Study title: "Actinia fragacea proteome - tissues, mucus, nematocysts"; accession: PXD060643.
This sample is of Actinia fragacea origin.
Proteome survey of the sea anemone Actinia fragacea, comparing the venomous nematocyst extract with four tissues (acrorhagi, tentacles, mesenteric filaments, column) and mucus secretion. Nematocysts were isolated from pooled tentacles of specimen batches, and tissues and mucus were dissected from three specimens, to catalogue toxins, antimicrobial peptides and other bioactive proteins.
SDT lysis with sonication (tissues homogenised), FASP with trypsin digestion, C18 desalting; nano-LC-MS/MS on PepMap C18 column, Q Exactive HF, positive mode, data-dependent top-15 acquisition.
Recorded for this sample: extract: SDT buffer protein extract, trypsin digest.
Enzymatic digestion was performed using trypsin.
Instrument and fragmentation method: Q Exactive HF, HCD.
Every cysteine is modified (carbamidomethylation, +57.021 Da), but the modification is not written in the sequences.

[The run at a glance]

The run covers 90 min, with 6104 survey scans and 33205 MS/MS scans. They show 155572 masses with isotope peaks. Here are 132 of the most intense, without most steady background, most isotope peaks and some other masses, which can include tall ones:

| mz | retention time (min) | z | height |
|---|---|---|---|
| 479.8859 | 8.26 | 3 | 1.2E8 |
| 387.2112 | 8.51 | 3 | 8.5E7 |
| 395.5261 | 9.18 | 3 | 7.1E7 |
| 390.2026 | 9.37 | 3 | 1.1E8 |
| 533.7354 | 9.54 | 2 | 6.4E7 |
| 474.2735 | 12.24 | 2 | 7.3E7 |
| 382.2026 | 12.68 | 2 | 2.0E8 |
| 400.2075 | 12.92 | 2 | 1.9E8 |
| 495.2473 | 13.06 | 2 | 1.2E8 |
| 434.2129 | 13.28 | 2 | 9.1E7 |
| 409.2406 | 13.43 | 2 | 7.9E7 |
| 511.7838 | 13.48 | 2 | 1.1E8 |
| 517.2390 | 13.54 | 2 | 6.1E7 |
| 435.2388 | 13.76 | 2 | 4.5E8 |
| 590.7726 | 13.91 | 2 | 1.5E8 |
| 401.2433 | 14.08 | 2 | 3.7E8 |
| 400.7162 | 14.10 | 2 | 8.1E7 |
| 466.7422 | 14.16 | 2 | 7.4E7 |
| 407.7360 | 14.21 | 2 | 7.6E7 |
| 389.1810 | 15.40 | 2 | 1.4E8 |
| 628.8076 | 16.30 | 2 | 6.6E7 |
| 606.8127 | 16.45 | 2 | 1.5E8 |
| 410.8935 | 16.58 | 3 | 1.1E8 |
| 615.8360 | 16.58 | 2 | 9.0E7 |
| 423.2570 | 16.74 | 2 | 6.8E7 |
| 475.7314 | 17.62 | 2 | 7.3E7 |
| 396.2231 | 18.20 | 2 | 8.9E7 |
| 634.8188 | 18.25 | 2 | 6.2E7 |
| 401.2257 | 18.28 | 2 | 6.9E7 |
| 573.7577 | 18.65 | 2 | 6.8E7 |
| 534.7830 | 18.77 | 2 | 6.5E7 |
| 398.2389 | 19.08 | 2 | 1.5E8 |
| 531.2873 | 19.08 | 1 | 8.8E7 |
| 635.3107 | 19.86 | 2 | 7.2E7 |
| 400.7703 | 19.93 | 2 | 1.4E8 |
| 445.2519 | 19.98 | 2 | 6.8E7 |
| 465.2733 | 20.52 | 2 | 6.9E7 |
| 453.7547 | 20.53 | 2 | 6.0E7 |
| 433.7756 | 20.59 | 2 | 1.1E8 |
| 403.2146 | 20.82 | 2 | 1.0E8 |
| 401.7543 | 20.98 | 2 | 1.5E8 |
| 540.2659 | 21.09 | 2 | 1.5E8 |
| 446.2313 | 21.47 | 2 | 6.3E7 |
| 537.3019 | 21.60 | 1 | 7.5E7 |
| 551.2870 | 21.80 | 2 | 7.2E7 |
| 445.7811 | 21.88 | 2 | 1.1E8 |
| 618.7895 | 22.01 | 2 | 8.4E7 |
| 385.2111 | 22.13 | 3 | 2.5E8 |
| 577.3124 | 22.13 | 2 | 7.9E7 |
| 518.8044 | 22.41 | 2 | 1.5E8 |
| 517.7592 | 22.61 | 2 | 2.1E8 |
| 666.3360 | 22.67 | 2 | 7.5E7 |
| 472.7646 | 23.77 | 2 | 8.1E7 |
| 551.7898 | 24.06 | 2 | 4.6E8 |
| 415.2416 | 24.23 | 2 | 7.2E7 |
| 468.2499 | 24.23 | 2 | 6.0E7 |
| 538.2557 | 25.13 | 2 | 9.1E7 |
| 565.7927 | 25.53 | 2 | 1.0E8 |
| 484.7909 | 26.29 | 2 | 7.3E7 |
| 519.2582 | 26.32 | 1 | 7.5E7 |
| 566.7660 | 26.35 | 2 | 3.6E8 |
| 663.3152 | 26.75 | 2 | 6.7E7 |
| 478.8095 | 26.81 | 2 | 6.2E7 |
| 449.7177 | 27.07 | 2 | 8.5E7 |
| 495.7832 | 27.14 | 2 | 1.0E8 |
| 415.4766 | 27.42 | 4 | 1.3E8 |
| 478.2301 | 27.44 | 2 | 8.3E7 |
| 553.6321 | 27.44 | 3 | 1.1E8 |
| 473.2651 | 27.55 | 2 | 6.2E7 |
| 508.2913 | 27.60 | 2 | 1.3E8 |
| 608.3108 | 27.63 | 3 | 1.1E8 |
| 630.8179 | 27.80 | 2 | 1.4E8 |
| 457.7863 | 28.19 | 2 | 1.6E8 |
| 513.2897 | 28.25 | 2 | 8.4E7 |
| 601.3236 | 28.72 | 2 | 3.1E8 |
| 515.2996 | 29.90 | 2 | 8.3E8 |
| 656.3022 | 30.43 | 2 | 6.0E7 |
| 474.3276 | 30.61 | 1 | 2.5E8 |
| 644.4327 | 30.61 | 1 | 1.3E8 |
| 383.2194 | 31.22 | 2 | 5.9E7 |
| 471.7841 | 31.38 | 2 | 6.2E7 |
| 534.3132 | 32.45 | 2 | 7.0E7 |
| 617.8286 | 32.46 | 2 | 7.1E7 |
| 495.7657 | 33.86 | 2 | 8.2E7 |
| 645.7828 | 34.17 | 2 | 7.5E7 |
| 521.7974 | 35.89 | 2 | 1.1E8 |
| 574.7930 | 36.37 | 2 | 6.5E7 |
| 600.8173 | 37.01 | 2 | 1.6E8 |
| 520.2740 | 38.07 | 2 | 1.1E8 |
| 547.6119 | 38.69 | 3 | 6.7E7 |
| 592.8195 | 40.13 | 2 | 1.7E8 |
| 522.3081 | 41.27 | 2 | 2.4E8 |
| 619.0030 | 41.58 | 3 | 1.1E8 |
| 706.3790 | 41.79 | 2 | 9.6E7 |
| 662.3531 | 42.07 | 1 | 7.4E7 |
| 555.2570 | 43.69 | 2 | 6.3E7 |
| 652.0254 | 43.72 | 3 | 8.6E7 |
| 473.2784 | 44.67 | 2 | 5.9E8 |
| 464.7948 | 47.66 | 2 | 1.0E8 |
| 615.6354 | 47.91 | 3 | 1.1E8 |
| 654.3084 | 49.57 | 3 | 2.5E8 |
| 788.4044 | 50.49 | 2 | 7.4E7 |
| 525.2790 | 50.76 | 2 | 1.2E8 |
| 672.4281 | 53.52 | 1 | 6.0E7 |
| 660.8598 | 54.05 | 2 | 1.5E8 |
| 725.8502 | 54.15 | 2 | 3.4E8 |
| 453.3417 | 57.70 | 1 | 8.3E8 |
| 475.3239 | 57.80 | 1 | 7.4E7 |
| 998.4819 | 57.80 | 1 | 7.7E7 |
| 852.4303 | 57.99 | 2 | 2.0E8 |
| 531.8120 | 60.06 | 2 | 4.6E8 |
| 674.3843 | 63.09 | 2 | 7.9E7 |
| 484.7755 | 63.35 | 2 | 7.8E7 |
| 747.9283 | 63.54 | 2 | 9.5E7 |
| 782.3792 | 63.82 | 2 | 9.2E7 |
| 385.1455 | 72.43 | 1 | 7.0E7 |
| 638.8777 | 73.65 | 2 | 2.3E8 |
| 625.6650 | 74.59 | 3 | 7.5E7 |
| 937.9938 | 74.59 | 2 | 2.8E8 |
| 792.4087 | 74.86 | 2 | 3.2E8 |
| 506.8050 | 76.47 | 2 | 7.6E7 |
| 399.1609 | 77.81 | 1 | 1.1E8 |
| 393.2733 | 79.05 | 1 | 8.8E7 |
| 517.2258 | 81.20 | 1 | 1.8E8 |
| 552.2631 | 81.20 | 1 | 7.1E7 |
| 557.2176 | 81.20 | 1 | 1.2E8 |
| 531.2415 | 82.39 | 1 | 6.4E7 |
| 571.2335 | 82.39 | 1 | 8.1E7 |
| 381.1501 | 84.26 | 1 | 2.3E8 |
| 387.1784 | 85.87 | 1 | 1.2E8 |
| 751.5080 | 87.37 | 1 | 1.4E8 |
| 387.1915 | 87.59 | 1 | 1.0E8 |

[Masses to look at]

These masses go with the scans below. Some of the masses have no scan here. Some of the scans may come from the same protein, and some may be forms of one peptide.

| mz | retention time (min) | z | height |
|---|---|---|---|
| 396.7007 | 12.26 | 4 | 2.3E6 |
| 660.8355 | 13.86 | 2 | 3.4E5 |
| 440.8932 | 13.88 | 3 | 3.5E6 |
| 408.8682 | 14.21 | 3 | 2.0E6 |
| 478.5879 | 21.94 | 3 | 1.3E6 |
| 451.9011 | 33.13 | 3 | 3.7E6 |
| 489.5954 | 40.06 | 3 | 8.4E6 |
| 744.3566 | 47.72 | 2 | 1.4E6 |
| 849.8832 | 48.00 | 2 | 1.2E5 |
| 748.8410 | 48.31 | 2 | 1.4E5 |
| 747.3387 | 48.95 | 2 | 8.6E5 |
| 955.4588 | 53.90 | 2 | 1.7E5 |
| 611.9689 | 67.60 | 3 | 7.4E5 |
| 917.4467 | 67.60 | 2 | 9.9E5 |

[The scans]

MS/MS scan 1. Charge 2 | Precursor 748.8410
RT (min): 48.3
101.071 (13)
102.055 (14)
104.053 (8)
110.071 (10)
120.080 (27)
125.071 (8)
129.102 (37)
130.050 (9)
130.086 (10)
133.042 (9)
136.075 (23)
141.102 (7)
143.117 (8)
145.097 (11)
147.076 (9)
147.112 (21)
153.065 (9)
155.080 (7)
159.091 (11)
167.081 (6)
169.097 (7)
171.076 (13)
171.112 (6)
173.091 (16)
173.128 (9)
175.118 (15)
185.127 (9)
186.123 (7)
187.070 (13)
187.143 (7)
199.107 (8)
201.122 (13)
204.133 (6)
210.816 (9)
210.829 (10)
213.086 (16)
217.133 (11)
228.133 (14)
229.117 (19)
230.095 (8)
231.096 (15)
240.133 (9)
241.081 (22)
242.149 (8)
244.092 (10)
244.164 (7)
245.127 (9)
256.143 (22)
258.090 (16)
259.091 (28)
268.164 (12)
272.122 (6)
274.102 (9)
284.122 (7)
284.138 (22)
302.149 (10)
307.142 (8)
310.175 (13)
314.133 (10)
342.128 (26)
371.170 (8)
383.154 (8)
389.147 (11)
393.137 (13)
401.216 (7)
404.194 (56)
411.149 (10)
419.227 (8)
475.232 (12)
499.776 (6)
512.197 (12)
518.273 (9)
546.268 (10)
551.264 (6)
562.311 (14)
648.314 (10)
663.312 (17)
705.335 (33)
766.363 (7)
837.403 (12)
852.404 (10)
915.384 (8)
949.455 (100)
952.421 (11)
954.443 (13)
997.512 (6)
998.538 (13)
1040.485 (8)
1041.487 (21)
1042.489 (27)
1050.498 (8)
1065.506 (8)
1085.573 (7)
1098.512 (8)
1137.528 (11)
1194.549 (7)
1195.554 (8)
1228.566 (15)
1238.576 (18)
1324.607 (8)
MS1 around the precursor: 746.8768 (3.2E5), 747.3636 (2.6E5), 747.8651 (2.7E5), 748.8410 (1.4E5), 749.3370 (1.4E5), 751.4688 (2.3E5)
Fragment annotation: 147.11 [y1], 307.14 [y2], 404.19 [y3], 551.26 [y4], 648.31 [y5], 705.34 [y6], 852.40 [y7], 949.46 [y8], 475.23 [y8 2+], 1050.50 [y9], 1137.53 [y10], 1238.58 [y11], 259.09 [b2], 129.10 [y1-H2O], 130.09 [y1-NH3], 241.08 [b2-H2O], 342.13 [b3-H2O], 102.06 [a1], 231.10 [a2], 302.15 [internal PFG], 546.27 [internal PFGPF], 120.08 [imm. F], 133.04 [imm. C(cam)]
Putative peptide: EETSTPFGPFPCK (99%)
Source protein: Lethal(2) giant larvae protein homolog 1-like isoform X1 (LOC116296285, A0A6P8I5D4, Actinia tenebrosa)

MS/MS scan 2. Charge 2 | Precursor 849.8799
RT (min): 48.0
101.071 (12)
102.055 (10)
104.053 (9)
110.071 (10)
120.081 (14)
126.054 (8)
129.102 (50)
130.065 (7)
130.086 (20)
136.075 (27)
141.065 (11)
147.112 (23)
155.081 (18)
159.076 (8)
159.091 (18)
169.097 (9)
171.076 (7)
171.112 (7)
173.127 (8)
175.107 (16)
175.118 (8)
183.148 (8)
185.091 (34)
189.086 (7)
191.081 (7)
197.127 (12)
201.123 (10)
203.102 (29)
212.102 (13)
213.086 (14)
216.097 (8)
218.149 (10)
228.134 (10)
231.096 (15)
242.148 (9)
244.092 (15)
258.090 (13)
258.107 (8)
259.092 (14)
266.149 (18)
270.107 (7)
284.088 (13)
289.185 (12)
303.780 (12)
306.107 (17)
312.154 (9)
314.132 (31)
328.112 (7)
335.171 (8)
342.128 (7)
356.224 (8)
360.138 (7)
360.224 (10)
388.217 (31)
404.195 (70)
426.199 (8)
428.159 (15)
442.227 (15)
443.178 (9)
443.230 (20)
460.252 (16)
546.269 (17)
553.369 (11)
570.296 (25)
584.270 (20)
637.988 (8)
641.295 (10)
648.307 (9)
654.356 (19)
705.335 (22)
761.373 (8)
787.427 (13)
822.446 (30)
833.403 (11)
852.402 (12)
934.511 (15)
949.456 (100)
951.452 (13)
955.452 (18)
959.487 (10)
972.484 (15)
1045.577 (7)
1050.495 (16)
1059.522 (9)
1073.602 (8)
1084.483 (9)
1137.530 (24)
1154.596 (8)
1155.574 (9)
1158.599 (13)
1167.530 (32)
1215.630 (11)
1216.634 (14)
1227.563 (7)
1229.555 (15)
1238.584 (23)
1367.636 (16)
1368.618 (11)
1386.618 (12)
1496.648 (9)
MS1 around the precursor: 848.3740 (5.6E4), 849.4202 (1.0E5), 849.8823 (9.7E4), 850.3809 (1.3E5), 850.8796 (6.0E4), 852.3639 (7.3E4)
Relative to scan 1, the neutral mass is about 202.08 Da heavier. The peaks in common include that scan's y3, y5, y6, y7, y8, y9, y10 and y11.
Fragment annotation: 147.11 [y1], 404.20 [y3], 648.31 [y5], 705.34 [y6], 852.40 [y7], 949.46 [y8], 1050.50 [y9], 1137.53 [y10], 1238.58 [y11], 1367.64 [y12], 1496.65 [y13], 203.10 [b2], 129.10 [y1-H2O], 130.09 [y1-NH3], 185.09 [b2-H2O], 314.13 [b3-H2O], 443.18 [b4-H2O], 175.11 [a2], 342.13 [internal TEE-H2O], 360.14 [internal TEE], 546.27 [internal PFGPF], 102.06 [imm. E], 120.08 [imm. F]
Putative peptide: TTEETSTPFGPFPCK (90%)
Source protein: Lethal(2) giant larvae protein homolog 1-like isoform X1 (LOC116296285, A0A6P8I5D4, Actinia tenebrosa)

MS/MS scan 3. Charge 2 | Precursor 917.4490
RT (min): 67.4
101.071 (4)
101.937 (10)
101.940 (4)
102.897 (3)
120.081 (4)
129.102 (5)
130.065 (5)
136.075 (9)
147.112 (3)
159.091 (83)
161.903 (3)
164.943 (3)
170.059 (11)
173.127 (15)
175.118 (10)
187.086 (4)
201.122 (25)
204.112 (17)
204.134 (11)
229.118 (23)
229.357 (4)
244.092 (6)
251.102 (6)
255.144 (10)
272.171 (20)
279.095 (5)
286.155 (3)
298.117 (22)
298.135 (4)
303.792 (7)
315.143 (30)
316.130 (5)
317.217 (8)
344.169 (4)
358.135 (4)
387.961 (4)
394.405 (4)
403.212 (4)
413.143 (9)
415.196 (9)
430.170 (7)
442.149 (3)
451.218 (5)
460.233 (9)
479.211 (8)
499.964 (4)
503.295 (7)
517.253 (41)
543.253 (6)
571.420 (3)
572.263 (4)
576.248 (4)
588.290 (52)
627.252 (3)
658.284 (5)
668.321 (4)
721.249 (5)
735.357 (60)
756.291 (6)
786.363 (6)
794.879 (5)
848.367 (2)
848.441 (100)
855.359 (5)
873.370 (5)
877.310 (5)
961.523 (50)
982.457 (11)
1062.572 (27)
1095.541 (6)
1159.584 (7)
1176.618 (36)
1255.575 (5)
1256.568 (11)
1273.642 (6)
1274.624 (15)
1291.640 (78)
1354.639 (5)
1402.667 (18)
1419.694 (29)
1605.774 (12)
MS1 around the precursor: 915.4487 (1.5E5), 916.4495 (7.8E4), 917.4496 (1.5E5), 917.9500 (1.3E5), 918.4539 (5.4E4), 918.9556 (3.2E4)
Fragment annotation: 175.12 [y1], 272.17 [y2], 403.21 [y3], 460.23 [y4], 517.25 [y5], 588.29 [y6], 735.36 [y7], 848.44 [y8], 961.52 [y9], 1062.57 [y10], 1176.62 [y11], 1291.64 [y12], 1419.69 [y13], 1605.77 [y14], 229.12 [b2], 415.20 [b3], 543.25 [b4], 658.28 [b5], 873.37 [b7], 255.14 [y2-NH3], 1159.58 [y11-NH3], 1274.62 [y12-NH3], 1402.67 [y13-NH3], 794.88 [y14-NH3 2+], 855.36 [b7-H2O], 201.12 [a2], 244.09 [internal QD], 298.12 [internal EW-H2O], 315.14 [internal WQ], 316.13 [internal EW], 358.14 [internal QDN], 430.17 [internal WQD], 101.07 [imm. Q], 120.08 [imm. F], 159.09 [imm. W]
Putative peptide: VEWQDNTILFAGGMPR (99%)
Source protein: Lethal(2) giant larvae protein homolog 1-like isoform X1 (LOC116296285, A0A6P8I5D4, Actinia tenebrosa)

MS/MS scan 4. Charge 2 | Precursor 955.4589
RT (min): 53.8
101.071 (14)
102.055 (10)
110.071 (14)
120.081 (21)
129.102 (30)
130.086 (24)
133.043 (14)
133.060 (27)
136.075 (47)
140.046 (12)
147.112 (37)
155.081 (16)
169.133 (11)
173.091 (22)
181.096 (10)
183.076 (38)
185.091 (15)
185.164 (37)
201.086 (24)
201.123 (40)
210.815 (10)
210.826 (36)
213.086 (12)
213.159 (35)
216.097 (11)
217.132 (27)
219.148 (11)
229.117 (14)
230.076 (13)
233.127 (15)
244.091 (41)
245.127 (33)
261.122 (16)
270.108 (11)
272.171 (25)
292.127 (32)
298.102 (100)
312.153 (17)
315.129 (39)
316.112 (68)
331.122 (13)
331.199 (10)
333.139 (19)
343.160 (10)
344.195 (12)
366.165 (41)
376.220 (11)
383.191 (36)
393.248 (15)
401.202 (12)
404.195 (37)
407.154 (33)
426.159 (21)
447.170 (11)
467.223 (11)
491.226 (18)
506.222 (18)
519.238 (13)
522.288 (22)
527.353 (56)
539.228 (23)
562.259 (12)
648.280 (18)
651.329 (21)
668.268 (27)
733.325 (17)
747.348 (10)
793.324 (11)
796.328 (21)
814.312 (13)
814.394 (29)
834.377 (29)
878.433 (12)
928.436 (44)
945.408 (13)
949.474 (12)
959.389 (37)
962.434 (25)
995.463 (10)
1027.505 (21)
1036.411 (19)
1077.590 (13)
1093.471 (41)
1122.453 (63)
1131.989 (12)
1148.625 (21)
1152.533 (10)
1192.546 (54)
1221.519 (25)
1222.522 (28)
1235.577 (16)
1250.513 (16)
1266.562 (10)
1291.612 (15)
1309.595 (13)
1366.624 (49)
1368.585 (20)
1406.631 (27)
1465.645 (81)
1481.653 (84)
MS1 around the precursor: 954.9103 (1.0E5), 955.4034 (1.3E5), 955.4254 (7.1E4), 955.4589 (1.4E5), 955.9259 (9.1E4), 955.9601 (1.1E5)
Fragment annotation: 147.11 [y1], 519.24 [y4], 648.28 [y5], 747.35 [y6], 834.38 [y7], 962.43 [y8], 1093.47 [y9], 1192.55 [y10], 1291.61 [y11], 1406.63 [y12], 213.16 [b2], 376.22 [b3], 129.10 [y1-H2O], 130.09 [y1-NH3], 945.41 [y8-NH3], 185.16 [a2], 101.07 [imm. Q], 102.06 [imm. E], 136.08 [imm. Y]
Putative peptide: VIYQDVVMQSVEEENK (99%)
Source protein: Lethal(2) giant larvae protein homolog 1-like isoform X1 (LOC116296285, A0A6P8I5D4, Actinia tenebrosa)

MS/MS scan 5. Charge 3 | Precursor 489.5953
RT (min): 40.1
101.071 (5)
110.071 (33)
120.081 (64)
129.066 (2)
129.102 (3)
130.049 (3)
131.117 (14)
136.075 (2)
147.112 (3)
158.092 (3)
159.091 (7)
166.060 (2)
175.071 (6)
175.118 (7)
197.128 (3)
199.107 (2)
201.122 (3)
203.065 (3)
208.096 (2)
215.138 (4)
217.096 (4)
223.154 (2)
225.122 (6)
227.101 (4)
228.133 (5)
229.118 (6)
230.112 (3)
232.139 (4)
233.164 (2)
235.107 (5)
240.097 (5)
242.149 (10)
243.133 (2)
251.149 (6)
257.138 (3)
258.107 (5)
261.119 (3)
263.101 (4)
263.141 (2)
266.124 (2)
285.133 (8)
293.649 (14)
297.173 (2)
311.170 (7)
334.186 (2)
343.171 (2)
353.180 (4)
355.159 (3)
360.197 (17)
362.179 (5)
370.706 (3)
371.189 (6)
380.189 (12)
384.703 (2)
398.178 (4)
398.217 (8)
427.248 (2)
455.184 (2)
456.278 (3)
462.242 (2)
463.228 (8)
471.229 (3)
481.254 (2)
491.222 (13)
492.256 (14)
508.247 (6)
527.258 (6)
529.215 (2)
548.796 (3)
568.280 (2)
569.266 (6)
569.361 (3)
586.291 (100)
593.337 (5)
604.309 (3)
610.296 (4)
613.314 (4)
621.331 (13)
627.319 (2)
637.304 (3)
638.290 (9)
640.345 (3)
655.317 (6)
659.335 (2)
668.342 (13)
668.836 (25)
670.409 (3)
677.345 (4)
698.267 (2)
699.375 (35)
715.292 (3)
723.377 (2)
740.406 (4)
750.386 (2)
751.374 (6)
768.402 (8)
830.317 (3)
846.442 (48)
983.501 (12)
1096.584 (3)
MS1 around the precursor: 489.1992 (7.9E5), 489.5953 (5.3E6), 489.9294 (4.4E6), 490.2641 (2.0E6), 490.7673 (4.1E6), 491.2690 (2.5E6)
Fragment annotation: 175.12 [y1], 232.14 [y2], 360.20 [y3], 586.29 [y5], 293.65 [y5 2+], 699.38 [y6], 846.44 [y7], 983.50 [y8], 492.26 [y8 2+], 1096.58 [y9], 548.80 [y9 2+], 613.31 [y10 2+], 677.35 [y11 2+], 242.15 [b2], 371.19 [b3], 621.33 [b5], 311.17 [b5 2+], 768.40 [b6], 384.70 [b6 2+], 158.09 [y1-NH3], 343.17 [y3-NH3], 471.23 [y4-H2O], 568.28 [y5-H2O], 569.27 [y5-NH3], 285.13 [y5-NH3 2+], 668.34 [y11-H2O 2+], 668.84 [y11-NH3 2+], 225.12 [b2-NH3], 353.18 [b3-H2O], 604.31 [b5-NH3], 750.39 [b6-H2O], 751.37 [b6-NH3], 481.25 [b8-NH3 2+], 593.34 [a5], 740.41 [a6], 199.11 [internal PE-CO], 215.14 [internal EL-CO], 223.15 [internal LH-CO], 227.10 [internal PE], 230.11 [internal QE-CO], 240.10 [internal QE-H2O], 243.13 [internal EL], 251.15 [internal LH], 258.11 [internal QE], 355.16 [internal PEQ], 362.18 [internal ELH-H2O], 380.19 [internal ELH], 398.22 [internal LHF], 508.25 [internal QELH], 527.26 [internal ELHF], 101.07 [imm. Q], 110.07 [imm. H], 120.08 [imm. F]
Putative peptide: IQELHFLPEQGR (99%)
Source protein: Lethal(2) giant larvae protein homolog 1-like isoform X1 (LOC116296285, A0A6P8I5D4, Actinia tenebrosa)

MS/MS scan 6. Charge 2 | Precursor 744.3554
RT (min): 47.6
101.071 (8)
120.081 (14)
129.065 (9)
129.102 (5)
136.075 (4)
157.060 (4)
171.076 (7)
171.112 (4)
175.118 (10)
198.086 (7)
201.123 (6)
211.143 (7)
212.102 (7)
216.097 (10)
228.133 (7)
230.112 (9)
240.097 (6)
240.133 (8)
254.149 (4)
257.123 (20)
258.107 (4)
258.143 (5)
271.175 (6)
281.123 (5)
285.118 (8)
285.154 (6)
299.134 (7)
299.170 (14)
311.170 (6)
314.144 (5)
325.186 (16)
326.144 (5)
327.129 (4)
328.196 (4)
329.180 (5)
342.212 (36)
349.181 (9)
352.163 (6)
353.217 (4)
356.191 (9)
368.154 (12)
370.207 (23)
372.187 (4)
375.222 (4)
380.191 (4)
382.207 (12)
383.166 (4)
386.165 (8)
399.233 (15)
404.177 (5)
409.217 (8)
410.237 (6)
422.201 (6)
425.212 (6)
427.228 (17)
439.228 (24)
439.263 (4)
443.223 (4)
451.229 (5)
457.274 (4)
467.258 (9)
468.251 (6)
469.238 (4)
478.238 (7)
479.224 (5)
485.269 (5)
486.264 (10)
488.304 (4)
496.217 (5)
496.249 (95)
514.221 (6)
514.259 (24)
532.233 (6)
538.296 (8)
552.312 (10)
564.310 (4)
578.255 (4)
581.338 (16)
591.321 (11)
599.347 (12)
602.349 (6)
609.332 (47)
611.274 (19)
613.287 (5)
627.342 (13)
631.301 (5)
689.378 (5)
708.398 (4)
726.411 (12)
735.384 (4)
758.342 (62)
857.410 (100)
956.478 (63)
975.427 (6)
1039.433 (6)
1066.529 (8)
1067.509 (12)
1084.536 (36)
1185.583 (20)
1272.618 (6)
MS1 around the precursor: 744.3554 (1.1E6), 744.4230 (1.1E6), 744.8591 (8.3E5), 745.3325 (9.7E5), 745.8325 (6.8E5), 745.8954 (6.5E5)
Fragment annotation: 175.12 [y1], 349.18 [y3], 496.25 [y4], 611.27 [y5], 758.34 [y6], 857.41 [y7], 956.48 [y8], 1084.54 [y9], 1185.58 [y10], 1272.62 [y11], 129.07 [b2], 216.10 [b3], 404.18 [b5], 532.23 [b6], 631.30 [b7], 478.24 [y4-H2O], 479.22 [y4-NH3], 1066.53 [y9-H2O], 1067.51 [y9-NH3], 198.09 [b3-H2O], 285.12 [b4-H2O], 386.17 [b5-H2O], 514.22 [b6-H2O], 613.29 [b7-H2O], 101.07 [a2], 212.10 [internal TQ-H2O], 228.13 [internal QV], 230.11 [internal TQ], 311.17 [internal TQV-H2O], 329.18 [internal TQV], 120.08 [imm. F]
Putative peptide: AGSSTQVVFDFSSR (99%)
Source protein: Lethal(2) giant larvae protein homolog 1-like isoform X1 (LOC116296285, A0A6P8I5D4, Actinia tenebrosa)

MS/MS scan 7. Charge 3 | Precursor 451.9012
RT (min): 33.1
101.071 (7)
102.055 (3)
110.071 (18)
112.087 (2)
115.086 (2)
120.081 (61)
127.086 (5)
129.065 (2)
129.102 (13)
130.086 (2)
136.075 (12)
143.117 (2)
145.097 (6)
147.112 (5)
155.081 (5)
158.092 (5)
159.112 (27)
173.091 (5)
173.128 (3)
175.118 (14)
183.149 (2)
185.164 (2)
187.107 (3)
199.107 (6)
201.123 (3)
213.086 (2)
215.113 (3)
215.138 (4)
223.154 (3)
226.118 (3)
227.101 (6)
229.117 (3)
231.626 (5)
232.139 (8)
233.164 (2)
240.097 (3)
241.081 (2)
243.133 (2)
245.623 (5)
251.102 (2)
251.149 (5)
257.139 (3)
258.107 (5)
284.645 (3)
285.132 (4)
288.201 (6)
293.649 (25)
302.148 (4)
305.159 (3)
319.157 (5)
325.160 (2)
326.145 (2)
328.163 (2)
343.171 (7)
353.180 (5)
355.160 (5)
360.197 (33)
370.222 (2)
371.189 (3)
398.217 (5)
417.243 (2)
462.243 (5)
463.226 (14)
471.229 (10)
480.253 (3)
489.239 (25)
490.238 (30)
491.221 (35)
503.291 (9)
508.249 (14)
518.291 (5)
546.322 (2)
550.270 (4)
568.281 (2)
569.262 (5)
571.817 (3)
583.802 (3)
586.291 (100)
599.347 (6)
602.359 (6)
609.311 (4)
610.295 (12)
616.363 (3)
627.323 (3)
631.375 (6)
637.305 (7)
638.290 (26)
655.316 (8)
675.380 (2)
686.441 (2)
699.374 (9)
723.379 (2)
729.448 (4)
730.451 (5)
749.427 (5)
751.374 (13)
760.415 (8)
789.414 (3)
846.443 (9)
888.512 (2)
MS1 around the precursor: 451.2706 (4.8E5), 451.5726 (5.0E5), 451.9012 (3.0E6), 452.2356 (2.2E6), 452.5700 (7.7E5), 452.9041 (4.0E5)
Against scan 5, the neutral mass is about 113.08 Da lighter. Recurring here: that scan's y1, y2, y3, y5, y5 2+, y6 and y7. Moved by the same mass, divided by the ion's charge: scan 5's b3 to 258.11 (b2 here), b5 to 508.25 (b4 here), b6 to 655.32 (b5 here), b6 2+ to 328.16 (b5 2+ here).
Fragment annotation: 175.12 [y1], 232.14 [y2], 360.20 [y3], 489.24 [y4], 586.29 [y5], 293.65 [y5 2+], 699.37 [y6], 846.44 [y7], 258.11 [b2], 371.19 [b3], 508.25 [b4], 655.32 [b5], 328.16 [b5 2+], 158.09 [y1-NH3], 215.11 [y2-NH3], 343.17 [y3-NH3], 471.23 [y4-H2O], 568.28 [y5-H2O], 569.26 [y5-NH3], 284.65 [y5-H2O 2+], 240.10 [b2-H2O], 241.08 [b2-NH3], 353.18 [b3-H2O], 490.24 [b4-H2O], 491.22 [b4-NH3], 245.62 [b4-H2O 2+], 637.31 [b5-H2O], 638.29 [b5-NH3], 319.16 [b5-H2O 2+], 751.37 [b6-NH3], 101.07 [a1], 480.25 [a4], 627.32 [a5], 199.11 [internal PE-CO], 215.14 [internal EL-CO], 223.15 [internal LH-CO], 227.10 [internal PE], 243.13 [internal EL], 251.15 [internal LH], 257.14 [internal HF-CO], 285.13 [internal HF], 355.16 [internal PEQ], 398.22 [internal LHF], 102.06 [imm. E], 110.07 [imm. H], 112.09 [imm. R-NH3], 120.08 [imm. F]
Putative peptide: QELHFLPEQGR (99%)
Source protein: Lethal(2) giant larvae protein homolog 1-like isoform X1 (LOC116296285, A0A6P8I5D4, Actinia tenebrosa)

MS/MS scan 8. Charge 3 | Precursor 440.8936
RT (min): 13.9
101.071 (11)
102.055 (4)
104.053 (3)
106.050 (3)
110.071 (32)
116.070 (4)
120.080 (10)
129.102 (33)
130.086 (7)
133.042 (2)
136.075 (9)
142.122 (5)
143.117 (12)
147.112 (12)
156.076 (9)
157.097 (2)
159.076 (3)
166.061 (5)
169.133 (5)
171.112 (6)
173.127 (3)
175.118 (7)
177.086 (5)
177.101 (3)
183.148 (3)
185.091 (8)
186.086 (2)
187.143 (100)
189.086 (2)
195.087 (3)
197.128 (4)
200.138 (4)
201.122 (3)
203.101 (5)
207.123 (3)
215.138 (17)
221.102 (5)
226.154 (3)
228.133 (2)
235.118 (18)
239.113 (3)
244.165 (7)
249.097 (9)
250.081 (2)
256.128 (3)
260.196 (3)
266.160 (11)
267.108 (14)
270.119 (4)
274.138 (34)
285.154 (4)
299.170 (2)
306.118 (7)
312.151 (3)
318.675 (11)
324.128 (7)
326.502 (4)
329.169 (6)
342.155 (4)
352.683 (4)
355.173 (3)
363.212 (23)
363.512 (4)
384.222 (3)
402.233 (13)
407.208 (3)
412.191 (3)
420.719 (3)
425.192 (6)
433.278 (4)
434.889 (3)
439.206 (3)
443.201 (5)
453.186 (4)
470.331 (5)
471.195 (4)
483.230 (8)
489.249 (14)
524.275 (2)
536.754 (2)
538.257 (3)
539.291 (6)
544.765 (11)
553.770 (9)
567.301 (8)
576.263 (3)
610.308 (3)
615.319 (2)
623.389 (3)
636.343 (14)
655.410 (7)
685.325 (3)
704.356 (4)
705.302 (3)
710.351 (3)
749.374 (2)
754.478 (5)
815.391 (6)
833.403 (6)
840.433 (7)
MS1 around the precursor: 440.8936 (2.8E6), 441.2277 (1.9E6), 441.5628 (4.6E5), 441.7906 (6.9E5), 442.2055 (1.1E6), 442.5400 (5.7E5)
Fragment annotation: 177.09 [y2], 274.14 [y3], 402.23 [y4], 539.29 [y5], 636.34 [y6], 318.68 [y6 2+], 840.43 [y8], 420.72 [y8 2+], 489.25 [y9 2+], 326.50 [y9 3+], 553.77 [y10 2+], 610.31 [y11 2+], 407.21 [y11 3+], 215.14 [b2], 538.26 [b5], 685.33 [b6], 524.28 [b9 2+], 159.08 [y2-H2O], 256.13 [y3-H2O], 384.22 [y4-H2O], 544.77 [y10-H2O 2+], 197.13 [b2-H2O], 187.14 [a2], 434.89 [precursor-H2O 3+], 157.10 [internal PS-CO], 185.09 [internal PS], 195.09 [internal HG], 207.12 [internal PH-CO], 226.15 [internal KP], 235.12 [internal PH], 239.11 [internal EH-CO], 249.10 [internal EH-H2O], 266.16 [internal HK], 267.11 [internal EH], 306.12 [internal EHG-H2O], 324.13 [internal EHG], 342.16 [internal HGF], 363.21 [internal PHK], 439.21 [internal HGFP], 471.20 [internal EHGF], 102.06 [imm. E], 110.07 [imm. H], 120.08 [imm. F]
Putative peptide: TIEHGFPHKPSA (99%)
Source protein: Lethal(2) giant larvae protein homolog 1-like isoform X1 (LOC116296285, A0A6P8I5D4, Actinia tenebrosa)

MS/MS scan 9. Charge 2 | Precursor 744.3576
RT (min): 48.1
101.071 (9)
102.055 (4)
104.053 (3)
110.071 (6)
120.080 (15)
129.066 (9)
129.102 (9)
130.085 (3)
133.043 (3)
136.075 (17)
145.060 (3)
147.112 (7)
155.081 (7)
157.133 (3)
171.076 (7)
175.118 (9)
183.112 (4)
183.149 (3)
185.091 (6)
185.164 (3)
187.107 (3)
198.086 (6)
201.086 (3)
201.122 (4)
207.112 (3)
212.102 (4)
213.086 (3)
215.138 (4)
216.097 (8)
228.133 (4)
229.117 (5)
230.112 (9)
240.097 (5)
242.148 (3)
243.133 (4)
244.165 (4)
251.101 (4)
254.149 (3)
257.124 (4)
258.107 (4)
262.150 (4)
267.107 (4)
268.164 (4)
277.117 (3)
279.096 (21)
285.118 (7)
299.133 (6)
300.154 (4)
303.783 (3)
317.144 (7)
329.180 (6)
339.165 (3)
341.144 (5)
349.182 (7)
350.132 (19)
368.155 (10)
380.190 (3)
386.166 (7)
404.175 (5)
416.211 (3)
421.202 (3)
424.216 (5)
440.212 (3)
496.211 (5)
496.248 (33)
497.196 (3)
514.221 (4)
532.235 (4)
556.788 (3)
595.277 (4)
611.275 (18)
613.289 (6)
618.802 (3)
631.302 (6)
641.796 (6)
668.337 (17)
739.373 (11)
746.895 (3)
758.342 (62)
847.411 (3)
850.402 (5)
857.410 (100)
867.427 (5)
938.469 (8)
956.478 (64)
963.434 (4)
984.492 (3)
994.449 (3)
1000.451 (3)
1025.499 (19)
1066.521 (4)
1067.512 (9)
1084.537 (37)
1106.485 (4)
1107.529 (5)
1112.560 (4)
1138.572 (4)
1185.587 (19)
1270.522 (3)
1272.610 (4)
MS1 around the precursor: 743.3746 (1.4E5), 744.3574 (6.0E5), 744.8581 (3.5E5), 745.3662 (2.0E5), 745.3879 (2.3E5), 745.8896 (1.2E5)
Same precursor as scan 6. The peaks in common include that scan's y4, y5, y6, y7, y8, y9, y10 and y11.
Fragment annotation: 175.12 [y1], 262.15 [y2], 349.18 [y3], 496.25 [y4], 611.28 [y5], 758.34 [y6], 857.41 [y7], 956.48 [y8], 1084.54 [y9], 1185.59 [y10], 1272.61 [y11], 129.07 [b2], 216.10 [b3], 404.18 [b5], 532.24 [b6], 631.30 [b7], 938.47 [y8-H2O], 1066.52 [y9-H2O], 1067.51 [y9-NH3], 198.09 [b3-H2O], 285.12 [b4-H2O], 386.17 [b5-H2O], 514.22 [b6-H2O], 613.29 [b7-H2O], 101.07 [a2], 145.06 [internal GS], 212.10 [internal TQ-H2O], 228.13 [internal QV], 230.11 [internal TQ], 299.13 [internal STQ-H2O], 317.14 [internal STQ], 329.18 [internal TQV], 350.13 [internal DFS], 416.21 [internal STQV], 120.08 [imm. F]
Putative peptide: AGSSTQVVFDFSSR (99%)
Source protein: Lethal(2) giant larvae protein homolog 1-like isoform X1 (LOC116296285, A0A6P8I5D4, Actinia tenebrosa)

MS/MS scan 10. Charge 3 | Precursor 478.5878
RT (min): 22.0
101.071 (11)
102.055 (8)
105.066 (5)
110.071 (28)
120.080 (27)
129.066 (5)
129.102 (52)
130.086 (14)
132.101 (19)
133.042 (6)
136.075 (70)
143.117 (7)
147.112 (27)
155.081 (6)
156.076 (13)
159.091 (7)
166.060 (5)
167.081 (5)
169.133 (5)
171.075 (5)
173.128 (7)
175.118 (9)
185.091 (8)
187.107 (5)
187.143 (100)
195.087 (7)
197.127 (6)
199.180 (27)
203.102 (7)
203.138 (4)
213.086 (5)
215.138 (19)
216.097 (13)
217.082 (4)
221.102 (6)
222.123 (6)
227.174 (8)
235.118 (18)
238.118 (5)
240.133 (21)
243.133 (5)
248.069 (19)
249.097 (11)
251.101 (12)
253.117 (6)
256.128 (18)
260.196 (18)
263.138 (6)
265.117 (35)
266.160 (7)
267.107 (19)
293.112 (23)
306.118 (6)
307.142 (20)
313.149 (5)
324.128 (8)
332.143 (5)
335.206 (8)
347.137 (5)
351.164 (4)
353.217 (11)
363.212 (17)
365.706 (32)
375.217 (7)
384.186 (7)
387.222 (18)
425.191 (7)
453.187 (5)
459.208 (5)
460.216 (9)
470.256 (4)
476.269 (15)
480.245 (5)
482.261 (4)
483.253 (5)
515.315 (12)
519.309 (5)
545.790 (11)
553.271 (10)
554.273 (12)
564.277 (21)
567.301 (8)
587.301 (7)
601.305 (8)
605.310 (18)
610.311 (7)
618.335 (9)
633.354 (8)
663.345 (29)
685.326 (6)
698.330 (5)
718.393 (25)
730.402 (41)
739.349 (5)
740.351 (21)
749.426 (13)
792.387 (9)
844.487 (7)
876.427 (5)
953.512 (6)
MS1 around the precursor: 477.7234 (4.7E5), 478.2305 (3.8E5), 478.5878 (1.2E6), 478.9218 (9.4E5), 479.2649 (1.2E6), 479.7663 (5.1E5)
Relative to scan 8, the neutral mass is about 113.08 Da heavier. Recurring here: scan 8's b2 and b6. Shifted by that mass, divided by the ion's charge: scan 8's y3 to 387.22 (y4 here), y4 to 515.32 (y5 here), y6 to 749.43 (y7 here), y6 2+ to 375.22 (y7 2+ here), y8 to 953.51 (y9 here).
Fragment annotation: 132.10 [y1], 203.14 [y2], 387.22 [y4], 515.32 [y5], 749.43 [y7], 375.22 [y7 2+], 953.51 [y9], 545.79 [y10 2+], 610.31 [y11 2+], 215.14 [b2], 685.33 [b6], 601.31 [y11-H2O 2+], 197.13 [b2-H2O], 564.28 [b10-NH3 2+], 187.14 [a2], 238.12 [internal PSA-H2O], 256.13 [internal PSA], 306.12 [internal EHG-H2O], 324.13 [internal EHG], 363.21 [internal PHK], 618.34 [internal PHKPSA], 102.06 [imm. E], 110.07 [imm. H], 120.08 [imm. F]
Putative peptide: TIEHGFPHKPSAL (99%)
Source protein: Lethal(2) giant larvae protein homolog 1-like isoform X1 (LOC116296285, A0A6P8I5D4, Actinia tenebrosa)

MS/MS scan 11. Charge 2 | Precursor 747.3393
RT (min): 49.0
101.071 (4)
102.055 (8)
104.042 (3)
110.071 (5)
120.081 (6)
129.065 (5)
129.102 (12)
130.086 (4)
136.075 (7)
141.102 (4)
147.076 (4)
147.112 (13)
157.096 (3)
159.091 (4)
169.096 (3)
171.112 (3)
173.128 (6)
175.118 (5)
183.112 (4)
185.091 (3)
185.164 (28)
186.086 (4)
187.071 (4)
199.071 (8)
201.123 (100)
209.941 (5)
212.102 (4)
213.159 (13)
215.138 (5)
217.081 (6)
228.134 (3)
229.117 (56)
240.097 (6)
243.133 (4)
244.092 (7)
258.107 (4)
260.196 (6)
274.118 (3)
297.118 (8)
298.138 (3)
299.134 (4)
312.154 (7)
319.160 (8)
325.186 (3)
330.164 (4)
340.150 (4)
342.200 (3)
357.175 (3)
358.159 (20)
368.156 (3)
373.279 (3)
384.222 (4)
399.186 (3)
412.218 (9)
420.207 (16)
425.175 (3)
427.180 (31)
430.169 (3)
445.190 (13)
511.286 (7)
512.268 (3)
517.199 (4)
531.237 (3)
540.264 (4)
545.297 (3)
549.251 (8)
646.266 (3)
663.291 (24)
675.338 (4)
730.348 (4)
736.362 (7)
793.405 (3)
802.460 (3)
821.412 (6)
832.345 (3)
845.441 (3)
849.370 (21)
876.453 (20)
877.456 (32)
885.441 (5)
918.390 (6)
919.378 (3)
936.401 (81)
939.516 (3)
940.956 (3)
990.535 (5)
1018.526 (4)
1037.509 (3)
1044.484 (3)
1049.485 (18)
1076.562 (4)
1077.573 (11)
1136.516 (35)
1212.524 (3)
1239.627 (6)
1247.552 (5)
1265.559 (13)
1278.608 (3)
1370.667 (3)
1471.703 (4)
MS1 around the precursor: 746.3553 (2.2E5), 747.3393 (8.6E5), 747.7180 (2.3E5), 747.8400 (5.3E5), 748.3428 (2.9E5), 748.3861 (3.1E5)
Fragment annotation: 147.11 [y1], 319.16 [y3], 420.21 [y4], 549.25 [y5], 663.29 [y6], 849.37 [y7], 936.40 [y8], 1049.49 [y9], 1136.52 [y10], 1265.56 [y11], 229.12 [b2], 358.16 [b3], 445.19 [b4], 129.10 [y1-H2O], 130.09 [y1-NH3], 531.24 [y5-H2O], 646.27 [y6-NH3], 832.35 [y7-NH3], 918.39 [y8-H2O], 919.38 [y8-NH3], 1247.55 [y11-H2O], 340.15 [b3-H2O], 427.18 [b4-H2O], 540.26 [b5-H2O], 201.12 [a2], 330.16 [a3], 199.07 [internal ES-H2O], 215.14 [internal LE-CO], 217.08 [internal ES], 243.13 [internal LE], 244.09 [internal NE], 274.12 [internal SW], 430.17 [internal WNE], 517.20 [internal SWNE], 102.06 [imm. E], 159.09 [imm. W]
Putative peptide: DLESISWNETGDK (99%)
Source protein: Lethal(2) giant larvae protein homolog 1-like isoform X1 (LOC116296285, A0A6P8I5D4, Actinia tenebrosa)

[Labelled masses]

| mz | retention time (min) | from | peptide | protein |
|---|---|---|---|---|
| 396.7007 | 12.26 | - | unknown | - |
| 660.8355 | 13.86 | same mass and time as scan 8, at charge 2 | TIEHGFPHKPSA | Lethal(2) giant larvae protein homolog 1-like isoform X1 (A0A6P8I5D4) |
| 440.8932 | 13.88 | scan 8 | TIEHGFPHKPSA | Lethal(2) giant larvae protein homolog 1-like isoform X1 (A0A6P8I5D4) |
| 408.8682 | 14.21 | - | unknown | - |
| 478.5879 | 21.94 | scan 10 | TIEHGFPHKPSAL | Lethal(2) giant larvae protein homolog 1-like isoform X1 (A0A6P8I5D4) |
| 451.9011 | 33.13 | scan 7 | QELHFLPEQGR | Lethal(2) giant larvae protein homolog 1-like isoform X1 (A0A6P8I5D4) |
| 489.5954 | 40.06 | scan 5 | IQELHFLPEQGR | Lethal(2) giant larvae protein homolog 1-like isoform X1 (A0A6P8I5D4) |
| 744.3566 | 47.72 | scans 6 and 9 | AGSSTQVVFDFSSR | Lethal(2) giant larvae protein homolog 1-like isoform X1 (A0A6P8I5D4) |
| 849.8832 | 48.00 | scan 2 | TTEETSTPFGPFPCK | Lethal(2) giant larvae protein homolog 1-like isoform X1 (A0A6P8I5D4) |
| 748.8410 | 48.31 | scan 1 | EETSTPFGPFPCK | Lethal(2) giant larvae protein homolog 1-like isoform X1 (A0A6P8I5D4) |
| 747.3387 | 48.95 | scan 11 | DLESISWNETGDK | Lethal(2) giant larvae protein homolog 1-like isoform X1 (A0A6P8I5D4) |
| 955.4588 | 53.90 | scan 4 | VIYQDVVMQSVEEENK | Lethal(2) giant larvae protein homolog 1-like isoform X1 (A0A6P8I5D4) |
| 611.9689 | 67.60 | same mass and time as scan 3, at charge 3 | VEWQDNTILFAGGMPR | Lethal(2) giant larvae protein homolog 1-like isoform X1 (A0A6P8I5D4) |
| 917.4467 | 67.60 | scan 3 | VEWQDNTILFAGGMPR | Lethal(2) giant larvae protein homolog 1-like isoform X1 (A0A6P8I5D4) |

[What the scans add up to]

- Scans 1, 2, 3, 4, 5, 6, 7, 8, 9, 10 and 11: 10 peptides of Lethal(2) giant larvae protein homolog 1-like isoform X1 (LOC116296285, A0A6P8I5D4, Actinia tenebrosa). These scans cover residues 31-43, 81-92, 169-184, 231-243, 264-278, 283-298 and 312-325 of its 1192 residues.